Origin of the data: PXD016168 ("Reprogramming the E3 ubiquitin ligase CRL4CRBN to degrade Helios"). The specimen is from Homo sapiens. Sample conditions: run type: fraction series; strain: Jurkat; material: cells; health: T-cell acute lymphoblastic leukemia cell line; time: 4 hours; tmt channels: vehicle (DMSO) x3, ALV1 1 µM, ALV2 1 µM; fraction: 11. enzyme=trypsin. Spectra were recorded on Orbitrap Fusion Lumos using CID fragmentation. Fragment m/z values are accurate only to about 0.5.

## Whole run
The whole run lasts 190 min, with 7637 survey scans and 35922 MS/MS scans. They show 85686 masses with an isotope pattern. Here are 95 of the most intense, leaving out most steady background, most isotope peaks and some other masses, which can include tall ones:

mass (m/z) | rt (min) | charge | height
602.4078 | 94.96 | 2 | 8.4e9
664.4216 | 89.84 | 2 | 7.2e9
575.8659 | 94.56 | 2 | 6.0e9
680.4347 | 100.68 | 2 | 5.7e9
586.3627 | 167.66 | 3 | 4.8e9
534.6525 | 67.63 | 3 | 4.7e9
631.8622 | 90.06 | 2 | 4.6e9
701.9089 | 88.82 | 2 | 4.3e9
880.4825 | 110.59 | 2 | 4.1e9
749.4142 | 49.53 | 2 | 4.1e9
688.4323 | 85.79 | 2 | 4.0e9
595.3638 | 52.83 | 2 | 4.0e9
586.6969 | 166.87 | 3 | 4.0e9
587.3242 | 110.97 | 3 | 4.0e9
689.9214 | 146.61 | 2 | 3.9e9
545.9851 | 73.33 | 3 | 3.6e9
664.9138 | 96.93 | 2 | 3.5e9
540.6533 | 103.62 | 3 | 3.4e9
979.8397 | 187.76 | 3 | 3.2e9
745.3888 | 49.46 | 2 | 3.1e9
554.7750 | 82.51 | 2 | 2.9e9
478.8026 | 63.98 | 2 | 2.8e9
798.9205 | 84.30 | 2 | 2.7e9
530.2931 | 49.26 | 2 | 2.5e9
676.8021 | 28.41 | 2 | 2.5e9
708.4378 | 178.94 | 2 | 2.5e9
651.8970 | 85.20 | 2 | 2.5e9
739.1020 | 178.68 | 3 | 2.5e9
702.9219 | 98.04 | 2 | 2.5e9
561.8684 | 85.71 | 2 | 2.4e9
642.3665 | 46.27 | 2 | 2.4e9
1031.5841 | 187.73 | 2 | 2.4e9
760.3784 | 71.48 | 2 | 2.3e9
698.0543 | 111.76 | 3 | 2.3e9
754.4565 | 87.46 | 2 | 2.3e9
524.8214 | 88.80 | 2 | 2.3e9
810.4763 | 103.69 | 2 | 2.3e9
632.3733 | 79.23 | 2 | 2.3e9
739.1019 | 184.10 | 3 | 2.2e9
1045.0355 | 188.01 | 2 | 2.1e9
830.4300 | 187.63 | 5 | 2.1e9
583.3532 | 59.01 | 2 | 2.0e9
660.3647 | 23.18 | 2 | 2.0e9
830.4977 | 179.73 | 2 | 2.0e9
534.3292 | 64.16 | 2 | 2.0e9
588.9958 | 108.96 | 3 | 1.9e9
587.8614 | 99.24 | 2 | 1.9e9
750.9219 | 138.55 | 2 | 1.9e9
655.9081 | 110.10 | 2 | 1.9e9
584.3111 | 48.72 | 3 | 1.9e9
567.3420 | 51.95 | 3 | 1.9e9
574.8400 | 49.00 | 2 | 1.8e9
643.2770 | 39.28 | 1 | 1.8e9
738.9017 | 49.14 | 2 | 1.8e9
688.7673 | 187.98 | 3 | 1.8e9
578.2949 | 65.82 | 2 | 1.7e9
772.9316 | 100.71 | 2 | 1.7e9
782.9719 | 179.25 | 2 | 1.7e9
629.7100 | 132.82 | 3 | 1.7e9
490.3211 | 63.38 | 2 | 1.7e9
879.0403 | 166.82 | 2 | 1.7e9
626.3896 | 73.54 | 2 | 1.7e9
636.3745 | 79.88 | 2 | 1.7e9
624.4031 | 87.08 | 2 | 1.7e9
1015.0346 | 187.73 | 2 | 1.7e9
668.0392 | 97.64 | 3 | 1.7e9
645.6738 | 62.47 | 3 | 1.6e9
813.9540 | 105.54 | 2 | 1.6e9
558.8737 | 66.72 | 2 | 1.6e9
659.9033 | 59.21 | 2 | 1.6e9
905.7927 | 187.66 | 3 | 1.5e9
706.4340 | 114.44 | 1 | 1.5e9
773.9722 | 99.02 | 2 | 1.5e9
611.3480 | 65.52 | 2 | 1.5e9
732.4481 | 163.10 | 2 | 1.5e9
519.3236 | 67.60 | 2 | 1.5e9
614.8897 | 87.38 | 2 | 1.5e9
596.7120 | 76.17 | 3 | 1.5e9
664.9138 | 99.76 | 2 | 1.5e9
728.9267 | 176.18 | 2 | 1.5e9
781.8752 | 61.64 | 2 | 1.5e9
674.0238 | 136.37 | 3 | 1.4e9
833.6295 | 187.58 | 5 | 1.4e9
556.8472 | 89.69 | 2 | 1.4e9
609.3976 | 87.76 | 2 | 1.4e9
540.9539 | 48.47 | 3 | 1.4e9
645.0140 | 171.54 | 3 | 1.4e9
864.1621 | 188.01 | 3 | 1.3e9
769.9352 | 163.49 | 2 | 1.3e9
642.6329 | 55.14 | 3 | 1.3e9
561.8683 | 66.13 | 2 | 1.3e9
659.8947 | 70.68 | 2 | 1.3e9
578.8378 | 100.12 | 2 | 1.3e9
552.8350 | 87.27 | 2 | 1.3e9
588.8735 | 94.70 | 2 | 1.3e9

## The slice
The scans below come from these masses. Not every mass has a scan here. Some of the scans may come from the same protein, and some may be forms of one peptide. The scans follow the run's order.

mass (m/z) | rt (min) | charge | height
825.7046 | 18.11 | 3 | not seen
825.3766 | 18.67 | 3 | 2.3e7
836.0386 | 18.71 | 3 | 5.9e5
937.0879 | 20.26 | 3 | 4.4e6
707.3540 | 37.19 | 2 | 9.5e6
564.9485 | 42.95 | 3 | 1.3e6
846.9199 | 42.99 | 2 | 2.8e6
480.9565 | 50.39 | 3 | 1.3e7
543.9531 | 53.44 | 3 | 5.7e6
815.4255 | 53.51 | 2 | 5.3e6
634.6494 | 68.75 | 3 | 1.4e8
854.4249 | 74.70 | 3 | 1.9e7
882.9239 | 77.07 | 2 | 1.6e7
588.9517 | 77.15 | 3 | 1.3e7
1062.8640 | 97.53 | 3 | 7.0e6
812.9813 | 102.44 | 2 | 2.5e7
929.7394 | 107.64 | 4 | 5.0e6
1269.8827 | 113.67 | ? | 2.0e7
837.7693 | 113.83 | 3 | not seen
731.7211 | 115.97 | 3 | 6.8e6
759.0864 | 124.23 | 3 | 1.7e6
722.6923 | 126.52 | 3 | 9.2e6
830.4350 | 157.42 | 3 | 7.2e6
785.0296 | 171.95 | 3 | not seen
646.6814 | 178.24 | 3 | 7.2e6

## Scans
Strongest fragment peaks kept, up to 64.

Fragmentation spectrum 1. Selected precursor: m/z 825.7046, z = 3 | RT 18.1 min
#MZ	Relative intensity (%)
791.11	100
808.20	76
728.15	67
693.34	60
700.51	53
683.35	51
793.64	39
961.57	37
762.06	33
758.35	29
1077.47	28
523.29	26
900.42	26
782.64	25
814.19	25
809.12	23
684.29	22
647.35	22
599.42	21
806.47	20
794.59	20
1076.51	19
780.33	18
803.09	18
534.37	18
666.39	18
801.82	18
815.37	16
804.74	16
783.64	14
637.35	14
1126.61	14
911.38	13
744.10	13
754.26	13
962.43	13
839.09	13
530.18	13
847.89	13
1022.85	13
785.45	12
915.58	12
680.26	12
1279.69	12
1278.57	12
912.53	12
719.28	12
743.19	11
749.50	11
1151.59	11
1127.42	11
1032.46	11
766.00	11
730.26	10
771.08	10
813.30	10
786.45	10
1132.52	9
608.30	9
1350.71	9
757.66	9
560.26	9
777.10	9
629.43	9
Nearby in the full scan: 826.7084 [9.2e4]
Call: (tmt)-DQSSWQN(deam)SDASQEVGGHQER (confidence 85%); (tmt)-DQSSWQ(deam)NSDASQEVGGHQER (confidence 15%)
Positional isomers that this scan does not fully resolve.
Fragment matches for the first candidate:
560.26: b3
599.42: y11²⁺
608.30: y5-H2O
647.35: b4
666.39: b10-H2O²⁺ or y6-NH3
683.35: y6
684.29: y6+i
700.51: y13²⁺
911.38: y8
961.57: b6
962.43: b6+i
1076.51: b7
1126.61: y10
1127.42: y10+i
1278.57: b9
1279.69: b9+i

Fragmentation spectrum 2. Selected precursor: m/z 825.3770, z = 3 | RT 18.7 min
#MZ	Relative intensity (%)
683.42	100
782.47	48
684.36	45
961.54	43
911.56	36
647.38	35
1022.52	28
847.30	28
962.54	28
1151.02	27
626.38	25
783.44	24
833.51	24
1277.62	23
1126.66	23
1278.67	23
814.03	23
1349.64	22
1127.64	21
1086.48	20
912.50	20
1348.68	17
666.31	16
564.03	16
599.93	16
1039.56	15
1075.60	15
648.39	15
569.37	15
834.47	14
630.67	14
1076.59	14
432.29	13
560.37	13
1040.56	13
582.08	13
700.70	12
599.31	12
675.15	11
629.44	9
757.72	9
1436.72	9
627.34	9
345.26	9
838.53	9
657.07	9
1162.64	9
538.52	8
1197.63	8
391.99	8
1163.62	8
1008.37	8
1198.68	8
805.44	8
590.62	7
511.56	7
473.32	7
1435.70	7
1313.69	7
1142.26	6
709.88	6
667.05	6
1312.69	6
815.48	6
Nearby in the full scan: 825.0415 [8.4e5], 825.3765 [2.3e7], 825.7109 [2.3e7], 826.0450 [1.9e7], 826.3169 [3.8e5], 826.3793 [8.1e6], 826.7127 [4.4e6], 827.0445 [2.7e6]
Compared with scan 1, this peptide measures about 0.98 Da lighter. The peaks in common include scan 1's b3, b4, b6, y6, y8, y10, y11²⁺ and y13²⁺.
Call: (tmt)-DQSSWQNSDASQEVGGHQER (confidence 99%)
Fragment matches:
345.26: b1
391.99: y7²⁺
432.29: y3
473.32: b2
538.52: b7²⁺
560.37: b3
564.03: y10²⁺
569.37: y4
599.31: y11²⁺
626.38: y5
627.34: y5+i
629.44: b4-H2O
647.38: b4
648.39: b4+i
657.07: y12²⁺
675.15: b10²⁺
683.42: y6
684.36: y6+i
700.70: y13²⁺
757.72: y14²⁺
782.47: y7
783.44: y7+i
805.44: a5
815.48: b5-H2O
833.51: b5
834.47: b5+i
847.30: b13²⁺
911.56: y8
912.50: y8+i
961.54: b6
962.54: b6+i
1039.56: y9
1075.60: b7
1126.66: y10
1162.64: b8
1197.63: y11
1198.68: y11+i
1277.62: b9
1278.67: b9+i
1312.69: y12
1348.68: b10
1435.70: b11

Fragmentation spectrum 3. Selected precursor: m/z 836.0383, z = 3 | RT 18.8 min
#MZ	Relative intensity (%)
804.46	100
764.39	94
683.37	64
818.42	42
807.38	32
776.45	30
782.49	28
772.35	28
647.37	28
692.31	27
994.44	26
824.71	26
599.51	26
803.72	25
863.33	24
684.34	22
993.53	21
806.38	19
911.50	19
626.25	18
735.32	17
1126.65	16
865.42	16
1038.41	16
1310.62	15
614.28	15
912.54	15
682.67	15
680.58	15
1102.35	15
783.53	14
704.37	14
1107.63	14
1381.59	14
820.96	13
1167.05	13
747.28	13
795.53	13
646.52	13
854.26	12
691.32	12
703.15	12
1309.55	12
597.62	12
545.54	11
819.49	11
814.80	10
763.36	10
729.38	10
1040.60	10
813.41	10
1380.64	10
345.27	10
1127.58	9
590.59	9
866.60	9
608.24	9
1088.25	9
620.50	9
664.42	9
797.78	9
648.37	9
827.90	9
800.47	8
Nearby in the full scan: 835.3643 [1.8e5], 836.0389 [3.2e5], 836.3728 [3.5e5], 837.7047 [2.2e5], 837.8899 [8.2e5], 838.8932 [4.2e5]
Relative to scan 2, the neutral mass is about 31.98 Da heavier. The peaks in common include that scan's b1, b4, y5, y6, y7, y8, y10 and y11²⁺. Moved by the same mass: that scan's b5 to 865.42, b6 to 993.53, b7 to 1107.63, b9 to 1309.55, b10 to 1380.64.
Call: (tmt)-DQSSW(diox)QNSDASQEVGGHQER (confidence 90%)
Fragment matches:
345.27: b1
599.51: y11²⁺
626.25: y5
647.37: b4
648.37: b4+i
683.37: y6
684.34: y6+i
764.39: y7-H2O
782.49: y7
783.53: y7+i
865.42: b5
866.60: b5+i
911.50: y8
993.53: b6
1102.35: b18²⁺
1107.63: b7
1126.65: y10
1127.58: y10+i
1309.55: b9
1380.64: b10

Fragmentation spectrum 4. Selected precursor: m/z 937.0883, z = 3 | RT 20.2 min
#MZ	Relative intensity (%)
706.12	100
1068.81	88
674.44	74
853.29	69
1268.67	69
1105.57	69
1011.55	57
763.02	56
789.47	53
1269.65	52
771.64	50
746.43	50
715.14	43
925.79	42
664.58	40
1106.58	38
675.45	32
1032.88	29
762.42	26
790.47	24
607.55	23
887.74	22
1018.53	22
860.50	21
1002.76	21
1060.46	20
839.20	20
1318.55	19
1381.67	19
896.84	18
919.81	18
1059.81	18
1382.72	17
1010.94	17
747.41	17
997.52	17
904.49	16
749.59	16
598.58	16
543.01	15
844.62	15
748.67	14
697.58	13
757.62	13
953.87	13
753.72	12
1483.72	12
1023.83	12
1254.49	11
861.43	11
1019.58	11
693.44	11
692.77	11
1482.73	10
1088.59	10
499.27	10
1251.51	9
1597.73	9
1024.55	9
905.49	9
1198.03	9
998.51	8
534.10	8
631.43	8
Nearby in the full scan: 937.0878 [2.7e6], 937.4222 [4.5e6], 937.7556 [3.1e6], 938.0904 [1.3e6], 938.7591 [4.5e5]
Call: (tmt)-NASEDNHSENTLYSNDN(deam)GSNLQR (confidence 95%)
Fragment matches:
499.27: b7²⁺
534.10: b8-H2O²⁺
543.01: b8²⁺
607.55: b9²⁺
631.43: b4
664.58: b10²⁺
674.44: y6
675.45: y6+i
706.12: b11-H2O²⁺
715.14: b11²⁺
746.43: b5
747.41: b5+i
762.42: b12-H2O²⁺
771.64: b12²⁺
789.47: y7
790.47: y7+i
853.29: b13²⁺
860.50: b6
861.43: b6+i
896.84: b14²⁺
904.49: y8
905.49: y8+i
953.87: b15²⁺
997.52: b7
998.51: b7+i
1010.94: b16²⁺
1018.53: y9
1019.58: y9+i
1032.88: y18²⁺
1068.81: b17²⁺
1105.57: y10
1106.58: y10+i
1254.49: b21²⁺
1268.67: y11
1269.65: y11+i
1318.55: b22²⁺
1381.67: y12
1382.72: y12+i
1482.73: y13

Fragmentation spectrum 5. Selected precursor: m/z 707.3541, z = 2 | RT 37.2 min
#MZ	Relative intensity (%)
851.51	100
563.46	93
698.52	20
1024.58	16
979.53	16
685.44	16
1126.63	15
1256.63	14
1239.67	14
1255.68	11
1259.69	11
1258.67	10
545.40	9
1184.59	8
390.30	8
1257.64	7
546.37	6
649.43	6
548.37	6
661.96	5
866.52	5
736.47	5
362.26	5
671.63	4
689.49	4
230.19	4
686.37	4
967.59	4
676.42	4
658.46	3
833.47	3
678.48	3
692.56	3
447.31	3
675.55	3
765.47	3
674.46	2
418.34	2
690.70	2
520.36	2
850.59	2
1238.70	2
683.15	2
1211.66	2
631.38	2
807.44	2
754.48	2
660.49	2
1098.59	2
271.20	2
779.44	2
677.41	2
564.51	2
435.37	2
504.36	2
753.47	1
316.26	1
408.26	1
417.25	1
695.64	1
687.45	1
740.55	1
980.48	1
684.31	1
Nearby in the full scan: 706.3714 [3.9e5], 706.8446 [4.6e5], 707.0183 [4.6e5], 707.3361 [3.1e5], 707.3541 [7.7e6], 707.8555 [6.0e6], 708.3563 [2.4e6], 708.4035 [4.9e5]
Call: (tmt)-C(cam)GTTSDQFLR (confidence 99%)
Fragment matches:
362.26: a1
390.30: b1
418.34: y3-NH3
435.37: y3
447.31: b2
520.36: a3
545.40: y4-H2O
548.37: b3
563.46: y4
564.51: y4+i
649.43: b4
678.48: y5
698.52: prec-H2O²⁺
736.47: b5
765.47: y6
833.47: b6-H2O
851.51: b6
866.52: y7
967.59: y8
979.53: b7
980.48: b7+i
1024.58: y9
1126.63: b8
1239.67: b9

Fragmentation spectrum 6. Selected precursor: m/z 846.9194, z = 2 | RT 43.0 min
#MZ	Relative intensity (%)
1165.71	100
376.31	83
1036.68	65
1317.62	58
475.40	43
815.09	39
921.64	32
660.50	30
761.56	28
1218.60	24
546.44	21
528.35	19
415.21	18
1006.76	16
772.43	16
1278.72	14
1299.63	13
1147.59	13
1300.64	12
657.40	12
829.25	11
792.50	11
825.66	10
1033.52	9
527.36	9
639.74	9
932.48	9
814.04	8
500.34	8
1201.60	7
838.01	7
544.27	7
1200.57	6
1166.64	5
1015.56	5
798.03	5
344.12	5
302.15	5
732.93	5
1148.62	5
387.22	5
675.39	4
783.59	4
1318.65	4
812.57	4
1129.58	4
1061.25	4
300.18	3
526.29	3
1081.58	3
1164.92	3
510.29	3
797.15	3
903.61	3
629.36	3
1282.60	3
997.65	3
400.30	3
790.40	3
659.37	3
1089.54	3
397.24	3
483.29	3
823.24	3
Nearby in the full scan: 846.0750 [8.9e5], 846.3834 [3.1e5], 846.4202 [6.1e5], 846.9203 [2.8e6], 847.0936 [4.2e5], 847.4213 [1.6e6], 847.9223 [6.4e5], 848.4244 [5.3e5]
Call: LDDAIEDC(cam)TNAVK(tmt) (confidence 99%)
Fragment matches:
344.12: b3
376.31: y1
387.22: a4
397.24: b4-H2O
415.21: b4
475.40: y2
500.34: a5
510.29: b5-H2O
528.35: b5
546.44: y3
629.36: a6
657.40: b6
660.50: y4
675.39: y10²⁺
732.93: y11²⁺
761.56: y5
772.43: b7
838.01: prec-H2O²⁺
903.61: y6-H2O
921.64: y6
932.48: b8
1015.56: b9-H2O
1033.52: b9
1036.68: y7
1129.58: b10-H2O
1147.59: b10
1165.71: y8
1166.64: y8+i
1200.57: b11-H2O
1201.60: b11-NH3
1218.60: b11
1278.72: y9
1299.63: b12-H2O
1317.62: b12
1318.65: b12+i

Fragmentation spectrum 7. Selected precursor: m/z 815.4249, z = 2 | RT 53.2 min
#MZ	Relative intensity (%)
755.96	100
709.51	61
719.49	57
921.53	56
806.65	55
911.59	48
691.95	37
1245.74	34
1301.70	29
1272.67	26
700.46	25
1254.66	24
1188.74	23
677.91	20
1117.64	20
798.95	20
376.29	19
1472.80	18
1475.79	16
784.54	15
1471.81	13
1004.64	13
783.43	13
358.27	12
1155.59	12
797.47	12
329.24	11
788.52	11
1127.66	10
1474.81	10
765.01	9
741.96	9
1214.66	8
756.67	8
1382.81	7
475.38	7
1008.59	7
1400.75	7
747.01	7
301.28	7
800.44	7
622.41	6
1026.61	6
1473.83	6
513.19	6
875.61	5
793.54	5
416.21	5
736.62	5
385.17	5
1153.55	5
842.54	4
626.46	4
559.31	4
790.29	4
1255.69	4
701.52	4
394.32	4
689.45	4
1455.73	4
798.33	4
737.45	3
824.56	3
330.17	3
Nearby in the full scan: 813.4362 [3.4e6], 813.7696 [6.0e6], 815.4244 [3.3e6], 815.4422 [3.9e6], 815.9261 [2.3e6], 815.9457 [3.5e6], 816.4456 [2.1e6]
Call: (tmt)-QPYAVSELAGHQT (confidence 99%)
Fragment matches:
358.27: b1
385.17: y3
513.19: y5
626.46: y6
689.45: b4
691.95: b11²⁺
755.96: b12²⁺
788.52: b5
806.65: prec-H2O²⁺
824.56: y8-H2O
842.54: y8
875.61: b6
1004.64: b7
1117.64: b8
1188.74: b9
1245.74: b10
1254.66: y12-H2O
1272.67: y12
1382.81: b11

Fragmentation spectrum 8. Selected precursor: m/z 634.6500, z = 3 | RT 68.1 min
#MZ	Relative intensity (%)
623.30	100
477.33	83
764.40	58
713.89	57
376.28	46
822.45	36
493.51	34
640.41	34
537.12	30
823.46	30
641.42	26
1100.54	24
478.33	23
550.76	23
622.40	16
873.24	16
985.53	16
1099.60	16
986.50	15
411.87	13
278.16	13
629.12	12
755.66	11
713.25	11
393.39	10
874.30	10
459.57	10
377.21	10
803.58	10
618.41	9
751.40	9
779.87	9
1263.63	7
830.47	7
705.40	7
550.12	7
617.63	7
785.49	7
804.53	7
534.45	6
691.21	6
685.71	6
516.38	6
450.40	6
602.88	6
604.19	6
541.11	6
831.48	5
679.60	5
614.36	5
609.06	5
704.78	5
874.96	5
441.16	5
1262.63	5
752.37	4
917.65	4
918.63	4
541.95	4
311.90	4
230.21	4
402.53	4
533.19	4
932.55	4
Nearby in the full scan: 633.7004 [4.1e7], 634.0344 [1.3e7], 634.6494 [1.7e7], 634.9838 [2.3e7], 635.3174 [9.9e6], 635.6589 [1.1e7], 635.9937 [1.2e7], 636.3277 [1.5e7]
Call: (tmt)-DYNEAYNYYTK(tmt) (confidence 99%)
Fragment matches:
376.28: y1
377.21: y1+i
411.87: b5²⁺
450.40: y5-H2O²⁺
459.57: y5²⁺
477.33: y2
478.33: y2+i
493.51: b6²⁺
622.40: b3
640.41: y3
713.25: b9²⁺
751.40: b4
752.37: b4+i
779.87: y10²⁺
785.49: y4-H2O
803.58: y4
822.45: b5
917.65: y5
985.53: b6
1099.60: b7
1262.63: b8
1263.63: y8-NH3

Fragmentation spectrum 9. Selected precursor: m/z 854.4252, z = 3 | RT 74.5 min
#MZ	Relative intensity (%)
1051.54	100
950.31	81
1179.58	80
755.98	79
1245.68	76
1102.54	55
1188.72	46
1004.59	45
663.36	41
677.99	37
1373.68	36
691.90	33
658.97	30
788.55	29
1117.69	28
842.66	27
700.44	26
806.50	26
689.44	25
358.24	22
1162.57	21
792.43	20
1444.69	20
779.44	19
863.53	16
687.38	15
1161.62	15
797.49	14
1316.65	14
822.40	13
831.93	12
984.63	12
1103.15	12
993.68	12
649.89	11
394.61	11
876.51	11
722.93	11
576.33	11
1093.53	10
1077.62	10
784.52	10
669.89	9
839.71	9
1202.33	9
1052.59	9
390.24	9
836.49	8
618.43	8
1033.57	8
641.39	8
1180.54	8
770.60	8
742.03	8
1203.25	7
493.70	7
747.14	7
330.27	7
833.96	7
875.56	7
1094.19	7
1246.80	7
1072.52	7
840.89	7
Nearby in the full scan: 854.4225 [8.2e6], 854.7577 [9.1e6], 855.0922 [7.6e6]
Against scan 7, this peptide measures about 931.42 Da heavier. The peaks in common include that scan's b5, b6, b7, b8, b9, b10, b11²⁺ and b12²⁺. Moved by the same mass: that scan's y3 to 1316.65 (y12 here), y5 to 1444.69 (y14 here).
Call: (tmt)-QPYAVSELAGHQTSAESWGTGR (confidence 99%)
Fragment matches:
330.27: a1
358.24: b1
390.24: y4
576.33: y5
618.43: b3
649.89: y12-H2O²⁺
658.97: y12²⁺
663.36: y6
687.38: y13²⁺
689.44: b4
691.90: b11²⁺
722.93: y14²⁺
747.14: b12-H2O²⁺
755.98: b12²⁺
779.44: y15²⁺
788.55: b5
792.43: y7
797.49: b13-H2O²⁺
806.50: b13²⁺
863.53: y8
875.56: b6
876.51: b15-H2O²⁺
950.31: b16²⁺
984.63: b17-H2O²⁺
993.68: b17²⁺
1004.59: b7
1033.57: y10-H2O
1051.54: y10
1052.59: y10+i
1077.62: b18-H2O²⁺
1093.53: y21-H2O²⁺
1102.54: y21²⁺
1117.69: b8
1161.62: y11-H2O
1162.57: y11-NH3
1179.58: y11
1180.54: y11+i
1188.72: b9
1245.68: b10
1246.80: b10+i
1316.65: y12
1373.68: y13
1444.69: y14

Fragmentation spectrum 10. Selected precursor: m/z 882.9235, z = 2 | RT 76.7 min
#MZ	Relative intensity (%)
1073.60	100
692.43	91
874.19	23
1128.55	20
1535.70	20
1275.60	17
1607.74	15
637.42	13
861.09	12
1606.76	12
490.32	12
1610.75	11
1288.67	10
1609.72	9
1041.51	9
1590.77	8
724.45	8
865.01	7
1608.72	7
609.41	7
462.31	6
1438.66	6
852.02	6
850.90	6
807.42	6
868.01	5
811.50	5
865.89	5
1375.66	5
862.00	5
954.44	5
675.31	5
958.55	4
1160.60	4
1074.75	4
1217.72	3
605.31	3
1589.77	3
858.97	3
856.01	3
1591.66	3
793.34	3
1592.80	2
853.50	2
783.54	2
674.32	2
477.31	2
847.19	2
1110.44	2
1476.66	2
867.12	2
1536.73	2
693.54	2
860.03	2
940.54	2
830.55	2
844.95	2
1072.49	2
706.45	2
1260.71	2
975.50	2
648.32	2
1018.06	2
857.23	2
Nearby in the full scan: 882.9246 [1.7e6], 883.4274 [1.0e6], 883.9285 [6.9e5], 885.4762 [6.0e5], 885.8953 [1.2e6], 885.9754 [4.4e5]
Call: (tmt)-PYFSSFDSGASTNR (confidence 99%)
Fragment matches:
462.31: a2
477.31: y4
490.32: b2
605.31: y6
609.41: a3
637.42: b3
674.32: y7-H2O
675.31: y7-NH3
692.43: y7
693.54: y7+i
706.45: b4-H2O
724.45: b4
783.54: a5
793.34: b5-H2O
807.42: y8
811.50: b5
874.19: prec-H2O²⁺
940.54: b6-H2O
954.44: y9
958.55: b6
1041.51: y10
1073.60: b7
1074.75: b7+i
1128.55: y11
1160.60: b8
1217.72: b9
1275.60: y12
1288.67: b10
1375.66: b11
1438.66: y13
1476.66: b12
1590.77: b13
1591.66: b13+i

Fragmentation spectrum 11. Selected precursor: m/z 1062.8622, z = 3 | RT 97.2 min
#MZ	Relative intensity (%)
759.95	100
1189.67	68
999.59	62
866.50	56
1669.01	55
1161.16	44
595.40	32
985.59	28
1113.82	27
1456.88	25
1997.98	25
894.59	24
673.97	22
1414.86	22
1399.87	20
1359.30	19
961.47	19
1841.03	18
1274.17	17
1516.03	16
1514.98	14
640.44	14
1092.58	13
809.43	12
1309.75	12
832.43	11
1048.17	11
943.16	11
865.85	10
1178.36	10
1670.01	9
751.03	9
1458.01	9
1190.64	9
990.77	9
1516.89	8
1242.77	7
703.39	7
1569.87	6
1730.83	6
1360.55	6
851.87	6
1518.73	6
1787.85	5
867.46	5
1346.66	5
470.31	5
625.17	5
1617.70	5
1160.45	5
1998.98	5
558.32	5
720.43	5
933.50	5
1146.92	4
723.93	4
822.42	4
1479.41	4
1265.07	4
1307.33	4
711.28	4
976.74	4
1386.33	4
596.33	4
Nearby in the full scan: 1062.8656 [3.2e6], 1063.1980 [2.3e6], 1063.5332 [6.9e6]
Call: (tmt)-EGGTEEENRDGDVIGPLPPEPEAVPTPR (confidence 99%)
Fragment matches:
470.31: y4
595.40: y11²⁺
640.44: y6
673.97: b10²⁺
703.39: b5
751.03: b12-H2O²⁺
759.95: b12²⁺
809.43: b13²⁺
832.43: b6
865.85: b14²⁺ or y24-H2O³⁺
866.50: y8
867.46: y8+i
894.59: b15²⁺
933.50: a7
943.16: b16²⁺
961.47: b7
990.77: b17-H2O²⁺
999.59: b17²⁺
1048.17: b18²⁺
1092.58: y10
1113.82: y21²⁺
1161.16: b20²⁺
1178.36: y22²⁺
1189.67: y11
1190.64: y11+i
1242.77: y23²⁺
1265.07: b22-H2O²⁺
1274.17: b22²⁺
1307.33: y24²⁺
1309.75: b23²⁺
1346.66: b10
1359.30: b24²⁺
1386.33: y26²⁺
1399.87: y13
1414.86: y27²⁺
1456.88: y14
1458.01: y14+i
1518.73: b12
1569.87: y15
1617.70: b13
1669.01: y16
1670.01: y16+i
1730.83: b14
1787.85: b15
1841.03: y18
1997.98: b17
1998.98: b17+i

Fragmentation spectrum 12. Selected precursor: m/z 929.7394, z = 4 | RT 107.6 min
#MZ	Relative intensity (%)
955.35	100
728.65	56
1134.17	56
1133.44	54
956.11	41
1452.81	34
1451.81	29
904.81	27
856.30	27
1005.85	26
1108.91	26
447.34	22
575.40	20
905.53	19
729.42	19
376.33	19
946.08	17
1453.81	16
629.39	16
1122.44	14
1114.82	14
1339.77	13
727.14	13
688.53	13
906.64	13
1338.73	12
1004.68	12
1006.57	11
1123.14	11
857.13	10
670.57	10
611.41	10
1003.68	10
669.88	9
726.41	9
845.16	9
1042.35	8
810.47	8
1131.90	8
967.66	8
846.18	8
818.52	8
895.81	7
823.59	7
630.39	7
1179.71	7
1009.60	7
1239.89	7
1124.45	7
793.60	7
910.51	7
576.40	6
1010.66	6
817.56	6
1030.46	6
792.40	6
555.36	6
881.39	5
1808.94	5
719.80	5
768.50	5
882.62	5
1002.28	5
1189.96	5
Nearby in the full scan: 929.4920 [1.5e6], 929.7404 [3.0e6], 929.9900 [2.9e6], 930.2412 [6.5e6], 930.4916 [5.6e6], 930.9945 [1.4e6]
Call: TQPSSQPLQSGQVLPSATPTPSAPPTSQQELQAK(tmt) (confidence 90%)
Fragment matches:
376.33: y1
447.34: y2
575.40: y3
576.40: y3+i
629.39: b6
630.39: b6+i
669.88: b13²⁺
670.57: y4-H2O
688.53: y4
726.41: b7
728.65: y11²⁺
817.56: y5
818.52: b16²⁺
845.16: b17-H2O²⁺
856.30: y14²⁺
904.81: b18²⁺
955.35: y16²⁺
967.66: b9
1003.68: b20²⁺
1005.85: y17²⁺
1133.44: y20²⁺
1179.71: b24²⁺
1189.96: y21²⁺
1338.73: b13
1451.81: b14

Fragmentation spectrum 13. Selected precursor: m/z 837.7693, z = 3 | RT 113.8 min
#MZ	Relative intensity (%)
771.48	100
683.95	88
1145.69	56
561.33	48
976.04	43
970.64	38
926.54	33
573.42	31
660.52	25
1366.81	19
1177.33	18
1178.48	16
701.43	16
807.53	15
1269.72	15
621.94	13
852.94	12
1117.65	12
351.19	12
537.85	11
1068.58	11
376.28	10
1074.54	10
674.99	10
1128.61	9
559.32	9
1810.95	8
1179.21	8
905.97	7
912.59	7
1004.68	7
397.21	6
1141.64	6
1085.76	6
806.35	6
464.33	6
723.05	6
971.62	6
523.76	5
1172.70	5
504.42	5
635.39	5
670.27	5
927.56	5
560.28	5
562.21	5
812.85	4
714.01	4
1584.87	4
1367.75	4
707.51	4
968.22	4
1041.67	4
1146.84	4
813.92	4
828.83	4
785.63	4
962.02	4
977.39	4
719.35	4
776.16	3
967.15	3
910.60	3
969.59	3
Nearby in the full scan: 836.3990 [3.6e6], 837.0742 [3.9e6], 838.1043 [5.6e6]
Call: (tmt)-AERDPEFAPPSDYFVGQK(tmt) (confidence 99%)
Fragment matches:
351.19: b4²⁺
376.28: y1
464.33: b6²⁺
504.42: y2
537.85: b7²⁺
561.33: y3
562.21: y3+i
573.42: b8²⁺
621.94: b9²⁺
635.39: y9²⁺
660.52: y4
674.99: y10-H2O²⁺
683.95: y10²⁺
701.43: b4
714.01: b11²⁺
719.35: y11²⁺
771.48: b12²⁺
807.53: y5
852.94: b13²⁺
905.97: y14²⁺
926.54: b14²⁺
927.56: b6
967.15: b15-H2O²⁺
970.64: y6
971.62: y6+i
976.04: b15²⁺
1004.68: b16²⁺
1041.67: y16²⁺
1068.58: b17²⁺ or y7-NH3
1074.54: b7
1085.76: y7
1117.65: a8
1128.61: b8-NH3
1145.69: b8
1146.84: b8+i
1172.70: y8
1269.72: y9
1366.81: y10
1367.75: y10+i
1584.87: y12
1810.95: y14

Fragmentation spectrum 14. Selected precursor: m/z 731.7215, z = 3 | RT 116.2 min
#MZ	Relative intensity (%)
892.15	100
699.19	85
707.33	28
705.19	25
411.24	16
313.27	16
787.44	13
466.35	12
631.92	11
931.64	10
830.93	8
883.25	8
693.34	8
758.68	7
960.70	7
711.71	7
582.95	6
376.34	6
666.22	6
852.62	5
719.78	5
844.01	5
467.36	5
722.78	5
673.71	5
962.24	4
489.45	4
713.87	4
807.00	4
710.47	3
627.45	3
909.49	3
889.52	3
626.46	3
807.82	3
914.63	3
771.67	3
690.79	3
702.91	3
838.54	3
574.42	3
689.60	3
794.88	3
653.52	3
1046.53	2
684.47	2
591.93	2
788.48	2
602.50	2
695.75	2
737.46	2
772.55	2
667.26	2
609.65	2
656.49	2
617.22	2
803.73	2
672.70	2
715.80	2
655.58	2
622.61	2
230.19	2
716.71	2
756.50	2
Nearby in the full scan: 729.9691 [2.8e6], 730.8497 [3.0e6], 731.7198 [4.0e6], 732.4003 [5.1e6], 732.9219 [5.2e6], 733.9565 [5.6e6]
Call: no confident match

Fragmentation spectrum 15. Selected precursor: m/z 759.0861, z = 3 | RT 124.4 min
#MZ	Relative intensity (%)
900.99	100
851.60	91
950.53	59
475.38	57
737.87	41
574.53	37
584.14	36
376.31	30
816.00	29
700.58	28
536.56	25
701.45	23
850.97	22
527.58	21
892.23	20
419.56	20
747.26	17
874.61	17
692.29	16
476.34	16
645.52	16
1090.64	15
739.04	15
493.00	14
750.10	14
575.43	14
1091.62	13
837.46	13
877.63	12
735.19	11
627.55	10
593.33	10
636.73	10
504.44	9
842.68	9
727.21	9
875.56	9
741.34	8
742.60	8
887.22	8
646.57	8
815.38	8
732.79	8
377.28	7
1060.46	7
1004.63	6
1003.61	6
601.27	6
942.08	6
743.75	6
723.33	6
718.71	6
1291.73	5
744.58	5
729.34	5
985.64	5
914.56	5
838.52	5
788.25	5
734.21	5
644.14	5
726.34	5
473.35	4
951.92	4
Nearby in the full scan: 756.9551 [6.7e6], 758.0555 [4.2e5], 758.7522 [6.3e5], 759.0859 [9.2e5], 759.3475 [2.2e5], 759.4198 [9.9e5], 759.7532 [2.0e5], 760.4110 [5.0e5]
Call: (tmt)-EEIVHFSISEDNAVVK(tmt) at M+1 (confidence 75%); (tmt)-EEIVHFSISEDN(deam)AVVK(tmt) (confidence 20%)
The extra dalton could be deamidation or an isotope peak.
Fragment matches for the first candidate:
376.31: y1
377.28: y1+i
419.56: b5²⁺
475.38: y2
476.34: y2+i
493.00: b6²⁺
536.56: b7²⁺
574.53: y3
575.43: y3+i
584.14: b8-H2O²⁺
601.27: b3
627.55: y4-H2O or b9-H2O²⁺
645.52: y4
646.57: y4+i
742.60: y5-NH3
788.25: y12²⁺
815.38: b12²⁺
837.46: b5 or y13²⁺
850.97: b13²⁺
874.61: y6
875.56: y6+i
985.64: y7-H2O
1003.61: y7
1090.64: y8
1091.62: y8+i

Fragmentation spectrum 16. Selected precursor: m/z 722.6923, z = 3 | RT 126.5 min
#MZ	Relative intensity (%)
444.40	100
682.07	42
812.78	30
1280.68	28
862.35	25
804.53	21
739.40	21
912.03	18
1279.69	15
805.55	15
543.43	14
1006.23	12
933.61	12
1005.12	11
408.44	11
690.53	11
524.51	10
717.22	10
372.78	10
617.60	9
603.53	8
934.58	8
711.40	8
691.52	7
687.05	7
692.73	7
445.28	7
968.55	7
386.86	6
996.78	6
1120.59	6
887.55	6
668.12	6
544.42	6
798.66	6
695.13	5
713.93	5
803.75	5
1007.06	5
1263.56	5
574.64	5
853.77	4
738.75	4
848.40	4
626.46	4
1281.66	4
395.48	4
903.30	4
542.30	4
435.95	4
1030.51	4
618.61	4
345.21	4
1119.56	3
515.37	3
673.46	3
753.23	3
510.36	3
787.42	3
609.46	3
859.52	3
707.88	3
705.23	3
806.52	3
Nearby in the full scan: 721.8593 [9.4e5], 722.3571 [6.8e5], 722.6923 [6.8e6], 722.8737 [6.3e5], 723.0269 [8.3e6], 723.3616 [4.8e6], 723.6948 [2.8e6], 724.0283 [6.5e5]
Call: (tmt)-REQEDC(cam)WENFVVLGR (confidence 99%)
Fragment matches:
345.21: y3
386.86: b4²⁺
444.40: y4
445.28: y4+i
515.37: b2
524.51: b6²⁺
543.43: y5
544.42: y5+i
617.60: b7²⁺
626.46: b3-NH3
682.07: b8²⁺
690.53: y6
804.53: y7
812.78: b10²⁺
859.52: a5
862.35: b11²⁺
887.55: b5
933.61: y8
934.58: y8+i
996.78: b14²⁺
1030.51: b6-NH3
1279.69: y10

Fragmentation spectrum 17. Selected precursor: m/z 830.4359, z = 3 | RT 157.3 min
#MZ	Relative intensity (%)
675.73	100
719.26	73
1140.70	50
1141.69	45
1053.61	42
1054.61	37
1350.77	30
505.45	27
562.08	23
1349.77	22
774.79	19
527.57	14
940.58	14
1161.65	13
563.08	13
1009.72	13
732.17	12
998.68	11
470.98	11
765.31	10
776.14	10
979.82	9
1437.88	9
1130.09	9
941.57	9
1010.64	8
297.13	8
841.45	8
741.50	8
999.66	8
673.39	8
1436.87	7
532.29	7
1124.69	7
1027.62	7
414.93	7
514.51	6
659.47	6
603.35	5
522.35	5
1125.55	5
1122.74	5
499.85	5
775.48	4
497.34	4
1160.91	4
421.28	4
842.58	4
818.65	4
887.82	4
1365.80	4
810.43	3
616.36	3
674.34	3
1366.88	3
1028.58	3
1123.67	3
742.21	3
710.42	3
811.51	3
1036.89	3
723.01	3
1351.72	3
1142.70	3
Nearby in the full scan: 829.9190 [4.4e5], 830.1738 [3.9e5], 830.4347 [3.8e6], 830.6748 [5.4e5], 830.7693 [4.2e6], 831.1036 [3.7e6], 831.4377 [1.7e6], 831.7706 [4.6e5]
Call: (tmt)-WAEGPAVSLPQAPQPQAGGWGR (confidence 99%)
Fragment matches:
414.93: y8²⁺
470.98: b7²⁺
527.57: y10²⁺
532.29: y5
603.35: y6
616.36: b3
673.39: b4
674.34: b4+i
675.73: y13²⁺
719.26: b12²⁺
732.17: y14²⁺
775.48: y15²⁺
810.43: y8-H2O
841.45: b6
842.58: b6+i
940.58: b7
941.57: b7+i
979.82: b17²⁺
1009.72: b8-H2O
1010.64: b8-H2O+i
1027.62: b8
1028.58: b8+i
1053.61: y10
1122.74: b9-H2O
1123.67: b9-H2O+i
1124.69: y11
1125.55: y11+i
1140.70: b9
1141.69: b9+i
1349.77: y13
1365.80: b11
1366.88: b11+i
1436.87: b12

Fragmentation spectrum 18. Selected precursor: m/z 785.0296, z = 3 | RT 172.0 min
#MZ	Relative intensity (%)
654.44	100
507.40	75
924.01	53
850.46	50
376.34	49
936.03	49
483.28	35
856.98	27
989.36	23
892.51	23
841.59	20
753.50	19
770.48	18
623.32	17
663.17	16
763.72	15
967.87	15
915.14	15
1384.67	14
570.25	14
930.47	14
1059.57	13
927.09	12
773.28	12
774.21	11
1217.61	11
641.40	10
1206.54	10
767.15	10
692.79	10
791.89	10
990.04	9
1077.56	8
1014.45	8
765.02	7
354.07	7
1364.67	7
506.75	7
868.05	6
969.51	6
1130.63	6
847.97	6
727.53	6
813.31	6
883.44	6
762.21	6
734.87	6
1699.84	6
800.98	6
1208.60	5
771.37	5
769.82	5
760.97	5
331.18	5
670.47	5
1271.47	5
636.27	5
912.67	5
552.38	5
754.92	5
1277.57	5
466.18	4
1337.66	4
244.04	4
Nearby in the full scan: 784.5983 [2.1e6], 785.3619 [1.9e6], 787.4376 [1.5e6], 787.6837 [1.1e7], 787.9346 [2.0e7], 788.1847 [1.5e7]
Call: not identified

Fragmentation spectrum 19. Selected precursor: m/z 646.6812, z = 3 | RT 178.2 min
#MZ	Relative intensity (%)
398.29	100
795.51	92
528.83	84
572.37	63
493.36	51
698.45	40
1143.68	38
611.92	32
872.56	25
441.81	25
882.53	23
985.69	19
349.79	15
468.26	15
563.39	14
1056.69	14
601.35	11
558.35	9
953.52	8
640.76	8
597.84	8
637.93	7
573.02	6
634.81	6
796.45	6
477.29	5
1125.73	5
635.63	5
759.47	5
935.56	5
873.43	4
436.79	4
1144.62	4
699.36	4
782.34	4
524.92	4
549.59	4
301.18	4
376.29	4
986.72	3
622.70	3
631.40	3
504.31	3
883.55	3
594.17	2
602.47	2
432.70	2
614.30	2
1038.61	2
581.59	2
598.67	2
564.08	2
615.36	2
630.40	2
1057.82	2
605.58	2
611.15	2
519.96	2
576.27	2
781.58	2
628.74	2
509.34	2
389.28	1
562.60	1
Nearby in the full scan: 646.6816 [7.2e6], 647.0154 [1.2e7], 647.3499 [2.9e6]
Call: (tmt)-WLDDLLASPPPSGGGAR (confidence 99%)
Fragment matches:
301.18: y7²⁺
349.79: y8²⁺
398.29: y9²⁺
441.81: y10²⁺
468.26: y11-H2O²⁺
477.29: y11²⁺
493.36: b6²⁺
504.31: y6
524.92: y12-H2O²⁺
528.83: b7²⁺
563.39: b8-H2O²⁺
572.37: b8²⁺
601.35: y7
602.47: y7+i
611.92: b9-H2O²⁺
640.76: prec-H2O³⁺
698.45: y8
699.36: y8+i
759.47: b4
795.51: y9
796.45: y9+i
872.56: b5
873.43: b5+i
882.53: y10
883.55: y10+i
935.56: y11-H2O
953.52: y11
985.69: b6
986.72: b6+i
1038.61: b7-H2O
1056.69: b7
1057.82: b7+i
1125.73: b8-H2O
1143.68: b8
1144.62: b8+i

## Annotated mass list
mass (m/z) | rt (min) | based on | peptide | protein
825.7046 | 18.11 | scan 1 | (tmt)-DQSSWQN(deam)SDASQEVGGHQER (site uncertain) | TNKS1BP1
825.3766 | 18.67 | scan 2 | (tmt)-DQSSWQNSDASQEVGGHQER | TNKS1BP1
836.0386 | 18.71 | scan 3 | (tmt)-DQSSW(diox)QNSDASQEVGGHQER | TNKS1BP1
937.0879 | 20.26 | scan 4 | (tmt)-NASEDNHSENTLYSNDN(deam)GSNLQR | SRFBP1
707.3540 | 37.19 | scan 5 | (tmt)-C(cam)GTTSDQFLR | PSMD1
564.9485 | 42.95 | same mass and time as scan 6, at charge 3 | LDDAIEDC(cam)TNAVK(tmt) | DNAJC7
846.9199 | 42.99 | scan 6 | LDDAIEDC(cam)TNAVK(tmt) | DNAJC7
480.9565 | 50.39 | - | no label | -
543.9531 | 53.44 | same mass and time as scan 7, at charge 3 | (tmt)-QPYAVSELAGHQT | RPL4
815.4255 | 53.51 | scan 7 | (tmt)-QPYAVSELAGHQT | RPL4
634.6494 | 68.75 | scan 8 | (tmt)-DYNEAYNYYTK(tmt) | DNAJC7
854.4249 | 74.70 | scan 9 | (tmt)-QPYAVSELAGHQTSAESWGTGR | RPL4
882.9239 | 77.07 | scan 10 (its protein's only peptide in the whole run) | (tmt)-PYFSSFDSGASTNR | NUP42 (rests on one peptide)
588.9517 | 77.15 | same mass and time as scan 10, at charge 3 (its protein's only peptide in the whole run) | (tmt)-PYFSSFDSGASTNR | NUP42 (rests on one peptide)
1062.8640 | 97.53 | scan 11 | (tmt)-EGGTEEENRDGDVIGPLPPEPEAVPTPR | CCDC174
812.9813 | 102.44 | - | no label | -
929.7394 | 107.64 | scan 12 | TQPSSQPLQSGQVLPSATPTPSAPPTSQQELQAK(tmt) | NCOA5
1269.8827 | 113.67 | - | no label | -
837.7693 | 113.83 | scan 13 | (tmt)-AERDPEFAPPSDYFVGQK(tmt) | CCDC174
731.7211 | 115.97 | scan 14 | no label | -
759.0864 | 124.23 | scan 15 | (tmt)-EEIVHFSISEDNAVVK(tmt) at M+1 (uncertain) | UTP20
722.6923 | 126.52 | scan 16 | (tmt)-REQEDC(cam)WENFVVLGR | ZCCHC3
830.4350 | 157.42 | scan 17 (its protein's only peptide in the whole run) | (tmt)-WAEGPAVSLPQAPQPQAGGWGR | DENND11 (rests on one peptide)
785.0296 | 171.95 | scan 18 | no label | -
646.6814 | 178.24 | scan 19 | (tmt)-WLDDLLASPPPSGGGAR | TNKS1BP1

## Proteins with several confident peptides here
- Scans 1, 2, 3 and 19: 2 peptides of 182 kDa tankyrase-1-binding protein (TNKS1BP1, Q9C0C2). These scans cover residues 684-700 and 1044-1063 of its 1729 residues.
- Scans 6 and 8: 2 peptides of DnaJ homolog subfamily C member 7 (DNAJC7, Q99615). These scans cover residues 43-53 and 310-322 of its 494 residues.
- Scans 7 and 9: 2 peptides of Large ribosomal subunit protein uL4 (RPL4, P36578). These scans cover residues 50-71 of its 427 residues.
- Scans 11 and 13: 2 peptides of Coiled-coil domain-containing protein 174 (CCDC174, Q6PII3). These scans cover residues 309-336 and 384-401 of its 467 residues.